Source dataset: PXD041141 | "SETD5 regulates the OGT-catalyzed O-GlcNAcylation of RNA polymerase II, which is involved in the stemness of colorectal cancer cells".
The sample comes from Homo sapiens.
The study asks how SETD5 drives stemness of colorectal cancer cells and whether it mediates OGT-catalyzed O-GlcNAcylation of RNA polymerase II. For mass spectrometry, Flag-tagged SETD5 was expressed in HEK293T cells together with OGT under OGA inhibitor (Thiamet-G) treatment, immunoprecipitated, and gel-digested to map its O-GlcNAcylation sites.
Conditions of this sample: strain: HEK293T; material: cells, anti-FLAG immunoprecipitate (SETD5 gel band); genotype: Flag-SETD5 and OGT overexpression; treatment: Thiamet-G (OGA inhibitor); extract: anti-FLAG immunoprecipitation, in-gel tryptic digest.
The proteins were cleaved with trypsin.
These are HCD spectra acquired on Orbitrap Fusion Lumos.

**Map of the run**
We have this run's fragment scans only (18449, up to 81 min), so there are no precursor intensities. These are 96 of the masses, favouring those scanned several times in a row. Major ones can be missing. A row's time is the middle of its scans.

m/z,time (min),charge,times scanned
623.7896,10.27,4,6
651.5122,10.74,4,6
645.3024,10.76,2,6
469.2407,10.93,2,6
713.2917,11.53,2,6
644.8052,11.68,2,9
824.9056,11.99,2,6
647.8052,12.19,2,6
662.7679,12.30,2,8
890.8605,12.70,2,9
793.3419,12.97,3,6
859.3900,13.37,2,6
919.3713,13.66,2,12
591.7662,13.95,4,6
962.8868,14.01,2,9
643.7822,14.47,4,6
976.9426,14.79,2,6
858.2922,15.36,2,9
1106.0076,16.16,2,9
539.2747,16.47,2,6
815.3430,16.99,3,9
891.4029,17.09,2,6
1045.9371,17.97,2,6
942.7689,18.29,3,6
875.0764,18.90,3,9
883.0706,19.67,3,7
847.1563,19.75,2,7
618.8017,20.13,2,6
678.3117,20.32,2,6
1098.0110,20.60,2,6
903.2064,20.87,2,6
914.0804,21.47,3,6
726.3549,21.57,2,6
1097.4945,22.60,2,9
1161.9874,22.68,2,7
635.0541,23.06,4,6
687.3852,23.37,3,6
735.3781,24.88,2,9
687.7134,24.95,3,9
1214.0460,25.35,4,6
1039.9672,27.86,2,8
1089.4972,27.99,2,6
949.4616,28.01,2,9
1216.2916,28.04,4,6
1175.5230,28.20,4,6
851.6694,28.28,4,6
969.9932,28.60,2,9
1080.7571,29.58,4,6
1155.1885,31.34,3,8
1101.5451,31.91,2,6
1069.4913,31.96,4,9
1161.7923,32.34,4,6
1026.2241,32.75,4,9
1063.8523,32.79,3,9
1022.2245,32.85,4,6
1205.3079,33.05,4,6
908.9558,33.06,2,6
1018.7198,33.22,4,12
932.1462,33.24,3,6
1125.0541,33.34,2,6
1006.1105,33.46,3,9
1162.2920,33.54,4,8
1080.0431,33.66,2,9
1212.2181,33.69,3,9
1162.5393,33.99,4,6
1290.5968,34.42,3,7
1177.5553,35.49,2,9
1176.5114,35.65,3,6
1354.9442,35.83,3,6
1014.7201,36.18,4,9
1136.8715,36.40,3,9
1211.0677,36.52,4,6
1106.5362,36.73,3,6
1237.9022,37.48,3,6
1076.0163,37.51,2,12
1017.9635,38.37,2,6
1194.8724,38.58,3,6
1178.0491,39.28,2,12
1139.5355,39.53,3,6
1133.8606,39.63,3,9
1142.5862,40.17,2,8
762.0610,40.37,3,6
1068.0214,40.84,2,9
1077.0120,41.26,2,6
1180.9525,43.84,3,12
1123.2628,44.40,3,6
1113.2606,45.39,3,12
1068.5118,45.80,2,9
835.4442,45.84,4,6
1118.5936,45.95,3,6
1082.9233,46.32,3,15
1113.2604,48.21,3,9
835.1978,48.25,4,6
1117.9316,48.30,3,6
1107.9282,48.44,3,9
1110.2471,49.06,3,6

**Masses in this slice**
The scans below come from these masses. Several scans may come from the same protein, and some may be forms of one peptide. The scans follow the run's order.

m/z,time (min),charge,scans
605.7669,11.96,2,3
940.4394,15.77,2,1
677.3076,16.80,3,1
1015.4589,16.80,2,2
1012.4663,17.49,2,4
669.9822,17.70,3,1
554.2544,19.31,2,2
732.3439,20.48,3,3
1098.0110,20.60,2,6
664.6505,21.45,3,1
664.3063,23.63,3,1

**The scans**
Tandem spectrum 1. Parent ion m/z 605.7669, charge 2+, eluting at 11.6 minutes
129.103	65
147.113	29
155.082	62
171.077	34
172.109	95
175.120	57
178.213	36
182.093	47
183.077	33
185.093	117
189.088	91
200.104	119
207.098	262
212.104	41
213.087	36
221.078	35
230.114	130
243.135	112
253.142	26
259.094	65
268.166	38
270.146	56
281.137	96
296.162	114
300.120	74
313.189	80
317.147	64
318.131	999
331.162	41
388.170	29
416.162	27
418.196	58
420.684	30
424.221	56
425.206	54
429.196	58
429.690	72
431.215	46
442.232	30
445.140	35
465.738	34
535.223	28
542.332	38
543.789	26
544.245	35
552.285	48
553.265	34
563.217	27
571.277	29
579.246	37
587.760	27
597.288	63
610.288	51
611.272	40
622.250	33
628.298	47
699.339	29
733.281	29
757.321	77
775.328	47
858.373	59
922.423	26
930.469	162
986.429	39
Assignment: QALEEGM(+15.99)TQTS
Probability correct: 0.99
Protein: Histone-lysine N-methyltransferase SETD5 (SETD5, Q9C0A6)
Assignments: 172.109 (a2), 182.093 (b2-H2O), 183.077 (b2-NH3), 189.088 (y2-H2O), 200.104 (b2), 207.098 (y2), 212.104 (internal TQ-H2O), 230.114 (internal TQ), 243.135 (internal LE), 259.094 (internal EE), 296.162 (b3-NH3), 313.189 (b3), 317.147 (y3-H2O), 318.131 (y3-NH3), 331.162 (internal TQT), 418.196 (y4-H2O), 424.221 (b4-H2O), 425.206 (b4-NH3), 442.232 (b4), 553.265 (b5-H2O), 571.277 (b5), 610.288 (b6-H2O), 611.272 (b6-NH3), 622.250 (y6-H2O), 628.298 (b6), 757.321 (b7-H2O), 775.328 (b7), 858.373 (b8-H2O), 986.429 (b9-H2O)

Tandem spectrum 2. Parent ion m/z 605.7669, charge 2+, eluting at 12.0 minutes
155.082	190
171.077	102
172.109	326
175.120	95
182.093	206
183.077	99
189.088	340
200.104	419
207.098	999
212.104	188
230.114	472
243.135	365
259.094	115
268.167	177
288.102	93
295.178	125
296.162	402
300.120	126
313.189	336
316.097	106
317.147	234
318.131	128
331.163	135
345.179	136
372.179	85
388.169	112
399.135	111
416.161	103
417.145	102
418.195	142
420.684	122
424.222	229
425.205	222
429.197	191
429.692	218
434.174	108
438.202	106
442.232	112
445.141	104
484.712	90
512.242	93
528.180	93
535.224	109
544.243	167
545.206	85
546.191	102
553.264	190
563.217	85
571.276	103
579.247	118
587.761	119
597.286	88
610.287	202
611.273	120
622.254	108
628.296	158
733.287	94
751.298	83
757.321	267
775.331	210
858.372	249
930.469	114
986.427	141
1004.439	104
Same precursor as scan 1 and at about the same time. Recurring here: that scan's b2, b3, b4, b5, b6, b7 and y2.
Assignment: QALEEGM(+15.99)TQTS
Probability correct: 0.99
Protein: Histone-lysine N-methyltransferase SETD5 (SETD5, Q9C0A6)
Assignments: 172.109 (a2), 182.093 (b2-H2O), 183.077 (b2-NH3), 189.088 (y2-H2O), 200.104 (b2), 207.098 (y2), 212.104 (internal TQ-H2O), 230.114 (internal TQ), 243.135 (internal LE), 259.094 (internal EE), 295.178 (b3-H2O), 296.162 (b3-NH3), 313.189 (b3), 317.147 (y3-H2O), 318.131 (y3-NH3), 331.163 (internal TQT), 372.179 (internal LEE), 418.195 (y4-H2O), 424.222 (b4-H2O), 425.205 (b4-NH3), 429.197 (internal LEEG), 434.174 (internal GM(+15.99)TQ), 442.232 (b4), 553.264 (b5-H2O), 571.276 (b5), 610.287 (b6-H2O), 611.273 (b6-NH3), 622.254 (y6-H2O), 628.296 (b6), 751.298 (y7-H2O), 757.321 (b7-H2O), 775.331 (b7), 858.372 (b8-H2O), 986.427 (b9-H2O), 1004.439 (b9)

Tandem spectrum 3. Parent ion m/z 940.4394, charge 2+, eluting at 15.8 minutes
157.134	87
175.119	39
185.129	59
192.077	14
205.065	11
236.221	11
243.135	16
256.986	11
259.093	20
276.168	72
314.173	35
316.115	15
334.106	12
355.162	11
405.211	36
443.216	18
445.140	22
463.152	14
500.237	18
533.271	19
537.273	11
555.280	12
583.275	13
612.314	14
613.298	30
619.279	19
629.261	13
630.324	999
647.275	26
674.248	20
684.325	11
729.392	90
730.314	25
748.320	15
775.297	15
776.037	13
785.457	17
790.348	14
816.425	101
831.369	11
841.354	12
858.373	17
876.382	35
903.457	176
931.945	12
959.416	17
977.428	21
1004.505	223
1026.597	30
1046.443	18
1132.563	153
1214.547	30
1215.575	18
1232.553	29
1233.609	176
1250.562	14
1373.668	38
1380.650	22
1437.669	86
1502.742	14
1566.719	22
Assignment: ALEEGM(+15.99)TQTSSVPQETR
Probability correct: 0.99
Protein: Histone-lysine N-methyltransferase SETD5 (SETD5, Q9C0A6)
Assignments: 157.134 (a2), 175.119 (y1), 185.129 (b2), 205.065 (internal GM(+15.99)), 243.135 (internal LE), 259.093 (internal EE), 276.168 (y2), 314.173 (b3), 316.115 (internal EEG), 334.106 (internal EGM(+15.99)), 355.162 (internal PQE), 405.211 (y3), 443.216 (b4), 463.152 (internal EEGM(+15.99)), 500.237 (b5), 533.271 (y4), 583.275 (b6-CH4SO), 612.314 (y5-H2O), 613.298 (y5-NH3), 619.279 (a6), 629.261 (b6-H2O), 630.324 (y5), 647.275 (b6), 684.325 (b7-CH4SO), 729.392 (y6), 730.314 (b7-H2O), 748.320 (b7), 816.425 (y7), 858.373 (b8-H2O), 876.382 (b8), 903.457 (y8), 959.416 (b9-H2O), 977.428 (b9), 1004.505 (y9), 1046.443 (b10-H2O), 1132.563 (y10), 1232.553 (b12-H2O), 1233.609 (y11), 1250.562 (b12), 1373.668 (y13-CH4SO), 1380.650 (y12), 1437.669 (y13), 1566.719 (y14)

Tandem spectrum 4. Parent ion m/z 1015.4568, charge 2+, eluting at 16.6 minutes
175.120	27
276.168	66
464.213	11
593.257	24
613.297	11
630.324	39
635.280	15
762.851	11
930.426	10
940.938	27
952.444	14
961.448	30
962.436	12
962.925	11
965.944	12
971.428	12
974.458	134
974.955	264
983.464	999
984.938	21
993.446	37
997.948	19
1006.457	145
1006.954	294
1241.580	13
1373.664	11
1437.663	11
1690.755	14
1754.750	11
Assignment: QALEEGM(+15.99)TQTSSVPQETR with a sodium ion in place of a proton (+21.982 Da) (unlocalised)
Probability correct: 0.40
Protein: Histone-lysine N-methyltransferase SETD5 (SETD5, Q9C0A6), if the peptide is right
Assignments: 175.120 (y1), 276.168 (y2), 464.213 (b4), 593.257 (b5), 613.297 (y5-NH3), 630.324 (y5), 983.464 (precursor-CH4SO^2+), 1006.457 (precursor-H2O^2+), 1006.954 (precursor-NH3^2+), 1373.664 (y13-CH4SO), 1437.663 (y13), 1690.755 (b16-CH4SO), 1754.750 (b16)

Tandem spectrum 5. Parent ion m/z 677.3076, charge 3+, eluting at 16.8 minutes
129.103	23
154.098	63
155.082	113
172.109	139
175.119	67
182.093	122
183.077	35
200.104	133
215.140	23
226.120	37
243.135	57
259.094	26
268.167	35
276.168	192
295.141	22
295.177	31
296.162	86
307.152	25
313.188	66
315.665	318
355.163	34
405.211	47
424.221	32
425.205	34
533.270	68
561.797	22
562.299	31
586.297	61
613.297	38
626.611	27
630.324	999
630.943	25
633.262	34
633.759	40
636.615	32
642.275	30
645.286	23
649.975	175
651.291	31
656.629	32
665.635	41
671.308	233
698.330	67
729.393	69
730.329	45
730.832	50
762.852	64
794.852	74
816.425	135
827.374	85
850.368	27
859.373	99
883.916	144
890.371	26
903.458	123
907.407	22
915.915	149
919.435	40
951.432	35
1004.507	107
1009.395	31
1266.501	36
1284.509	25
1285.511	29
Against scan 3, the neutral mass is about 150.04 Da heavier. Recurring here: scan 3's y2, y3, y4, y5, y6, y7, y8 and y9.
Assignment: QALEEGM(+15.99)TQTSSVPQETR plus a sodium ion in place of a proton (+21.982 Da), site not determined
Probability correct: 0.90
Protein: Histone-lysine N-methyltransferase SETD5 (SETD5, Q9C0A6)
Assignments: 172.109 (a2), 175.119 (y1), 182.093 (b2-H2O), 183.077 (b2-NH3), 200.104 (b2), 215.140 (internal LE-CO), 226.120 (internal PQ), 243.135 (internal LE), 276.168 (y2), 295.177 (b3-H2O), 296.162 (b3-NH3), 307.152 (y5-NH3^2+), 313.188 (b3), 315.665 (y5^2+), 355.163 (internal PQE), 405.211 (y3), 424.221 (b4-H2O), 425.205 (b4-NH3), 533.270 (y4), 613.297 (y5-NH3), 630.324 (y5), 671.308 (precursor-H2O^3+), 729.393 (y6), 762.852 (y14-CH4SO^2+), 794.852 (y14^2+), 816.425 (y7), 827.374 (y15-CH4SO^2+), 850.368 (y15-H2O^2+), 859.373 (y15^2+), 883.916 (y16-CH4SO^2+), 903.458 (y8), 907.407 (y16-NH3^2+), 915.915 (y16^2+), 919.435 (y17-CH4SO^2+), 951.432 (y17^2+), 1004.507 (y9), 1009.395 (b9-NH3), 1284.509 (b12-NH3), 1285.511 (b12-NH3 isotope)

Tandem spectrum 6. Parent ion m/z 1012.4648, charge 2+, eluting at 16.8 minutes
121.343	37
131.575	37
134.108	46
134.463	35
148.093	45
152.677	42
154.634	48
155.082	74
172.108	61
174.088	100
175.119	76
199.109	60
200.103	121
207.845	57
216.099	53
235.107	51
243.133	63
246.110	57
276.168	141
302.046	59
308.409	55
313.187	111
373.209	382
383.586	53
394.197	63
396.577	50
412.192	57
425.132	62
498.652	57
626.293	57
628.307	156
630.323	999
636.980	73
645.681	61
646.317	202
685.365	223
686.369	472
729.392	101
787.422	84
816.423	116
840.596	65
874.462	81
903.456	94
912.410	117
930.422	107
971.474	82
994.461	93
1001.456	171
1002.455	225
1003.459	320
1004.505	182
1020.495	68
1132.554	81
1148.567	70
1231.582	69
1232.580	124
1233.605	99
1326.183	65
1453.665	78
Assignment: none found

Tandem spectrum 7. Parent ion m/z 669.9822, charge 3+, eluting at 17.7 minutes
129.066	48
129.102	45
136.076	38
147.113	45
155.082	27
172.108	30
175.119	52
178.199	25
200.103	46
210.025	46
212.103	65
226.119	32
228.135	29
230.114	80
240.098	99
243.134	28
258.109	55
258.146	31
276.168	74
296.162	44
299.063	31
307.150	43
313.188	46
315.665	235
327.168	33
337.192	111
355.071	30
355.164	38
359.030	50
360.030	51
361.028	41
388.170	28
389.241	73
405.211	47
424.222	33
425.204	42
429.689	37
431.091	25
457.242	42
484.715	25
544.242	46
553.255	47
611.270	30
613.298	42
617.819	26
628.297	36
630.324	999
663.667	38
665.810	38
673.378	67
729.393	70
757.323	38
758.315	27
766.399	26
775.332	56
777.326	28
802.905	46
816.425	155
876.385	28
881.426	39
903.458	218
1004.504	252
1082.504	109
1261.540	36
Against scan 5, this peptide measures about 21.98 Da lighter. Shared peaks include that scan's y2, y3, y5, y5^2+, y6, y7, y8 and y9.
Assignment: QALEEGM(+15.99)TQTSSVPQETR
Probability correct: 0.99
Protein: Histone-lysine N-methyltransferase SETD5 (SETD5, Q9C0A6)
Assignments: 172.108 (a2), 175.119 (y1), 200.103 (b2), 212.103 (internal TQ-H2O), 226.119 (internal PQ), 230.114 (internal TQ), 240.098 (internal QE-H2O), 243.134 (internal LE), 258.109 (internal QE), 276.168 (y2), 296.162 (b3-NH3), 307.150 (y5-NH3^2+), 313.188 (b3), 315.665 (y5^2+), 355.164 (internal PQE), 405.211 (y3), 424.222 (b4-H2O), 425.204 (b4-NH3), 611.270 (b6-NH3), 613.298 (y5-NH3), 628.297 (b6), 630.324 (y5), 729.393 (y6), 757.323 (b7-H2O), 775.332 (b7), 816.425 (y7), 876.385 (b8), 903.458 (y8), 1004.504 (y9), 1261.540 (b12-H2O)

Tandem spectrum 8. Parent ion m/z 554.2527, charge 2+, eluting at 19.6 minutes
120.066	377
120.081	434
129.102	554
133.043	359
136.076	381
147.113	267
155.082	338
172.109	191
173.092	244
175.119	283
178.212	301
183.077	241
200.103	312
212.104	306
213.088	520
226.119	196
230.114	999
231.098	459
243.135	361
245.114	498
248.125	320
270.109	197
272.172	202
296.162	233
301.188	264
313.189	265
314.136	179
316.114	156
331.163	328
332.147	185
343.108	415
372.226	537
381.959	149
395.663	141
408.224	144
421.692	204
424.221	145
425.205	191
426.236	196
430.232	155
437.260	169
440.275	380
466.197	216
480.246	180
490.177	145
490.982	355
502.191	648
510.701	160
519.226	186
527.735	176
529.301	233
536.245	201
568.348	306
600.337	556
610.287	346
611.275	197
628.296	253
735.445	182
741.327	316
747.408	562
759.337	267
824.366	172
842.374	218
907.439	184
Compared with scan 1, this peptide measures about 103.03 Da lighter. Recurring here: scan 1's b2, b3 and b6.
Assignment: QALEEGMTQT
Probability correct: 0.99
Protein: Histone-lysine N-methyltransferase SETD5 (SETD5, Q9C0A6)
Assignments: 120.066 (y1), 172.109 (a2), 183.077 (b2-NH3), 200.103 (b2), 230.114 (y2-H2O), 231.098 (y2-NH3), 248.125 (y2), 296.162 (b3-NH3), 313.189 (b3), 316.114 (internal EEG), 331.163 (y3-H2O), 332.147 (y3-NH3), 424.221 (b4-H2O), 425.205 (b4-NH3), 519.226 (y5-H2O), 610.287 (b6-H2O), 611.275 (b6-NH3), 628.296 (b6), 741.327 (b7-H2O), 759.337 (b7), 842.374 (b8-H2O)

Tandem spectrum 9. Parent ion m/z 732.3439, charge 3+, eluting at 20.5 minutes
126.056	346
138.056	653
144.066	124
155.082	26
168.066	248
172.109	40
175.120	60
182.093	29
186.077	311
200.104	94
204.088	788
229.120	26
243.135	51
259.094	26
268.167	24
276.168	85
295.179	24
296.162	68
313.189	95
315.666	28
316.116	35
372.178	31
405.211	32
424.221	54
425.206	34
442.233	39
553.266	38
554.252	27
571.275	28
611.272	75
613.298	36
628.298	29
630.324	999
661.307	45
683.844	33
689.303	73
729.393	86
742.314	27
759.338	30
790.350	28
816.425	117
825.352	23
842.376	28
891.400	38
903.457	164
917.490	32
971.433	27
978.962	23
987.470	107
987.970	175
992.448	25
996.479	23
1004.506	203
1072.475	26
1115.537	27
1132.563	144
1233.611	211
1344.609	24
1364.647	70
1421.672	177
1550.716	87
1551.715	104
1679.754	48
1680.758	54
Assignment: QALEEGMTQTSSVPQETR + O-linked sugar of composition HexNAc1 (+203.079 Da) (site open)
Probability correct: 0.90
Protein: Histone-lysine N-methyltransferase SETD5 (SETD5, Q9C0A6)
Assignments: 138.056 (HexNAc fragment oxonium), 144.066 (HexNAc fragment oxonium), 168.066 (HexNAc-2H2O oxonium), 172.109 (a2), 175.120 (y1), 182.093 (b2-H2O), 186.077 (HexNAc-H2O oxonium), 200.104 (b2), 204.088 (HexNAc oxonium), 243.135 (internal LE), 259.094 (internal EE), 276.168 (y2), 295.179 (b3-H2O), 296.162 (b3-NH3), 313.189 (b3), 315.666 (y5^2+), 316.116 (internal EEG), 372.178 (internal LEE), 405.211 (y3), 424.221 (b4-H2O), 425.206 (b4-NH3), 442.233 (b4), 553.266 (b5-H2O), 554.252 (b5-NH3), 571.275 (b5), 611.272 (b6-NH3), 613.298 (y5-NH3), 628.298 (b6), 630.324 (y5), 729.393 (y6), 742.314 (b7-NH3), 759.338 (b7), 816.425 (y7), 842.376 (b8-H2O), 903.457 (y8), 987.470 (y9-NH3), 996.479 (Y0^2+), 1004.506 (y9), 1072.475 (b10-NH3), 1115.537 (y10-NH3), 1132.563 (y10), 1233.611 (y11), 1344.609 (b13-H2O), 1364.647 (y12), 1421.672 (y13), 1550.716 (y14), 1551.715 (y14 isotope), 1679.754 (y15), 1680.758 (y15 isotope)

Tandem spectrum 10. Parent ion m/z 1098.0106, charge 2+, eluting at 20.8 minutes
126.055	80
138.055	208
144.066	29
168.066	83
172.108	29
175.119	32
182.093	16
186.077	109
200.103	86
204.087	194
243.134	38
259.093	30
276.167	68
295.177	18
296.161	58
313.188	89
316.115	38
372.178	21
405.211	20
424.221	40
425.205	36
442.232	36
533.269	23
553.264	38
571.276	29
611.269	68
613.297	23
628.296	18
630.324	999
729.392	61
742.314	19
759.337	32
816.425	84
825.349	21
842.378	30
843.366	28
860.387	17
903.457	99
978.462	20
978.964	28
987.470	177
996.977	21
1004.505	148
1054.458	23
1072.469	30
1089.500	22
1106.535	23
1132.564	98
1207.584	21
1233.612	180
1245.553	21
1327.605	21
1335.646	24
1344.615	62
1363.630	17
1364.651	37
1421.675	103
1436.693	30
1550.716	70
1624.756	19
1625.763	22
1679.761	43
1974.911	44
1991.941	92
Assignment: QALEEGMTQTSSVPQETR with O-linked sugar of composition HexNAc1 (+203.079 Da) (unlocalised)
Probability correct: 0.90
Protein: Histone-lysine N-methyltransferase SETD5 (SETD5, Q9C0A6)
Assignments: 138.055 (HexNAc fragment oxonium), 144.066 (HexNAc fragment oxonium), 168.066 (HexNAc-2H2O oxonium), 172.108 (a2), 175.119 (y1), 182.093 (b2-H2O), 186.077 (HexNAc-H2O oxonium), 200.103 (b2), 204.087 (HexNAc oxonium), 243.134 (internal LE), 259.093 (internal EE), 276.167 (y2), 295.177 (b3-H2O), 296.161 (b3-NH3), 313.188 (b3), 316.115 (internal EEG), 372.178 (internal LEE), 405.211 (y3), 424.221 (b4-H2O), 425.205 (b4-NH3), 442.232 (b4), 533.269 (y4), 553.264 (b5-H2O), 571.276 (b5), 611.269 (b6-NH3), 613.297 (y5-NH3), 628.296 (b6), 630.324 (y5), 729.392 (y6), 742.314 (b7-NH3), 759.337 (b7), 816.425 (y7), 842.378 (b8-H2O), 843.366 (b8-NH3), 860.387 (b8), 903.457 (y8), 1004.505 (y9), 1072.469 (b10-NH3), 1089.500 (b10), 1132.564 (y10), 1233.612 (y11), 1245.553 (b12-H2O), 1344.615 (b13-H2O), 1364.651 (y12), 1421.675 (y13), 1550.716 (y14), 1679.761 (y15), 1991.941 (Y0)

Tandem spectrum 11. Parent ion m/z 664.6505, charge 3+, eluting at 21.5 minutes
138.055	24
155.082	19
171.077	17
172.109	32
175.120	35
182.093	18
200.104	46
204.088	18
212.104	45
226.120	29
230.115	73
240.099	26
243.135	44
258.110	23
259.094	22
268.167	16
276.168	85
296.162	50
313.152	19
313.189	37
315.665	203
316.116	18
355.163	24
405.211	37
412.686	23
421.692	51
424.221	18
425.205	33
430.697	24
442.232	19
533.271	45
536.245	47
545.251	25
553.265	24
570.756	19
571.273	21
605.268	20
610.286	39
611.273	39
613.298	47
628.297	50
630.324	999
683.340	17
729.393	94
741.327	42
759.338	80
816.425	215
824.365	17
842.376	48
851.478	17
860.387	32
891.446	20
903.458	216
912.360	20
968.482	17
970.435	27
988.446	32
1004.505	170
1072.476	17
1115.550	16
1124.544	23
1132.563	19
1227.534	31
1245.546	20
Compared with scan 7, the neutral mass is about 16.00 Da lighter. The peaks in common include scan 7's y2, y3, y5, y5^2+, y6, y7, y8 and y9. Moved by the same mass: that scan's b7 to 759.338, b8 to 860.387.
Assignment: QALEEGMTQTSSVPQETR
Probability correct: 0.99
Protein: Histone-lysine N-methyltransferase SETD5 (SETD5, Q9C0A6)
Assignments: 172.109 (a2), 175.120 (y1), 182.093 (b2-H2O), 200.104 (b2), 212.104 (internal TQ-H2O), 226.120 (internal PQ), 230.115 (internal TQ), 240.099 (internal QE-H2O), 243.135 (internal LE), 258.110 (internal QE), 259.094 (internal EE), 276.168 (y2), 296.162 (b3-NH3), 313.189 (b3), 315.665 (y5^2+), 316.116 (internal EEG), 355.163 (internal PQE), 405.211 (y3), 424.221 (b4-H2O), 425.205 (b4-NH3), 442.232 (b4), 533.271 (y4), 553.265 (b5-H2O), 571.273 (b5), 610.286 (b6-H2O), 611.273 (b6-NH3), 613.298 (y5-NH3), 628.297 (b6), 630.324 (y5), 729.393 (y6), 741.327 (b7-H2O), 759.338 (b7), 816.425 (y7), 842.376 (b8-H2O), 860.387 (b8), 903.458 (y8), 970.435 (b9-H2O), 988.446 (b9), 1004.505 (y9), 1072.476 (b10-NH3), 1132.563 (y10), 1245.546 (b12-H2O)

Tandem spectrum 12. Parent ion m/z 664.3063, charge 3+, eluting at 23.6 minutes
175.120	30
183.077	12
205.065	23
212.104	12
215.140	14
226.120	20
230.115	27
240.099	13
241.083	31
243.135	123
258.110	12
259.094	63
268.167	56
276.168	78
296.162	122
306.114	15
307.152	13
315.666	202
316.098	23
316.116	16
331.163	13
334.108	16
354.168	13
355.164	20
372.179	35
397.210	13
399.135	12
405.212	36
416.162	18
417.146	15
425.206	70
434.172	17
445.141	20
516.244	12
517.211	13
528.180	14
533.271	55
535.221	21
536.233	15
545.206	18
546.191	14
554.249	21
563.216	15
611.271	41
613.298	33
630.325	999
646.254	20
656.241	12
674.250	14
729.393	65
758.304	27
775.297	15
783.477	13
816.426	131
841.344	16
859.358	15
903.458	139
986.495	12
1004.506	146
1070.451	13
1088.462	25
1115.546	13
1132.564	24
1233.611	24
Compared with scan 7, this peptide measures about 17.03 Da lighter. The peaks in common include scan 7's y2, y3, y5, y5^2+, y6, y7, y8 and y9. Shifted by that mass: scan 7's b2 to 183.077, b3 to 296.162, b6 to 611.271, b7 to 758.304, b8 to 859.358.
Assignment: (-17.03)-QALEEGM(+15.99)TQTSSVPQETR
Probability correct: 0.99
Protein: Histone-lysine N-methyltransferase SETD5 (SETD5, Q9C0A6)
Assignments: 175.120 (y1), 183.077 (b2), 205.065 (internal GM(+15.99)), 212.104 (internal TQ-H2O), 215.140 (internal LE-CO), 226.120 (internal PQ), 230.115 (internal TQ), 240.099 (internal QE-H2O), 241.083 (internal EE-H2O), 243.135 (internal LE), 258.110 (internal QE), 259.094 (internal EE), 268.167 (a3), 276.168 (y2), 296.162 (b3), 306.114 (internal GM(+15.99)T), 307.152 (y5-NH3^2+), 315.666 (y5^2+), 316.098 (internal EGM(+15.99)-H2O), 316.116 (internal EEG), 331.163 (internal TQT), 334.108 (internal EGM(+15.99)), 354.168 (internal LEE-H2O), 355.164 (internal PQE), 372.179 (internal LEE), 397.210 (a4), 405.212 (y3), 425.206 (b4), 434.172 (internal GM(+15.99)TQ), 516.244 (y4-NH3), 533.271 (y4), 536.233 (b5-H2O), 554.249 (b5), 611.271 (b6), 613.298 (y5-NH3), 630.325 (y5), 729.393 (y6), 758.304 (b7), 816.426 (y7), 841.344 (b8-H2O), 859.358 (b8), 903.458 (y8), 986.495 (y9-H2O), 1004.506 (y9), 1070.451 (b10-H2O), 1088.462 (b10), 1115.546 (y10-NH3), 1132.564 (y10), 1233.611 (y11)

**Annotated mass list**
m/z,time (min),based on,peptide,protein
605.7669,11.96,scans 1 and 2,QALEEGM(+15.99)TQTS,SETD5
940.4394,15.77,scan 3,ALEEGM(+15.99)TQTSSVPQETR,SETD5
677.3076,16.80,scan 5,QALEEGM(+15.99)TQTSSVPQETR with a sodium ion in place of a proton (+21.982 Da); the site is not settled,SETD5
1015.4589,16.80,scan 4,"QALEEGM(+15.99)TQTSSVPQETR plus a sodium ion in place of a proton (+21.982 Da), site not determined (only a guess)","SETD5, if the peptide is right"
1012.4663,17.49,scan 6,unassigned,-
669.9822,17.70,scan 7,QALEEGM(+15.99)TQTSSVPQETR,SETD5
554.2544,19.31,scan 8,QALEEGMTQT,SETD5
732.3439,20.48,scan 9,"QALEEGMTQTSSVPQETR, carrying O-linked sugar of composition HexNAc1 (+203.079 Da) at an undetermined site",SETD5
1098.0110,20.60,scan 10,QALEEGMTQTSSVPQETR with O-linked sugar of composition HexNAc1 (+203.079 Da); the site is not settled,SETD5
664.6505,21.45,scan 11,QALEEGMTQTSSVPQETR,SETD5
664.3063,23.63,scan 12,(-17.03)-QALEEGM(+15.99)TQTSSVPQETR,SETD5

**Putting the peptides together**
- Scans 1, 2, 3, 5, 7, 8, 9, 10, 11 and 12: 4 peptides of Histone-lysine N-methyltransferase SETD5 (SETD5, Q9C0A6). These scans cover residues 787-804 of its 1442 residues. Scan 4 may belong here too.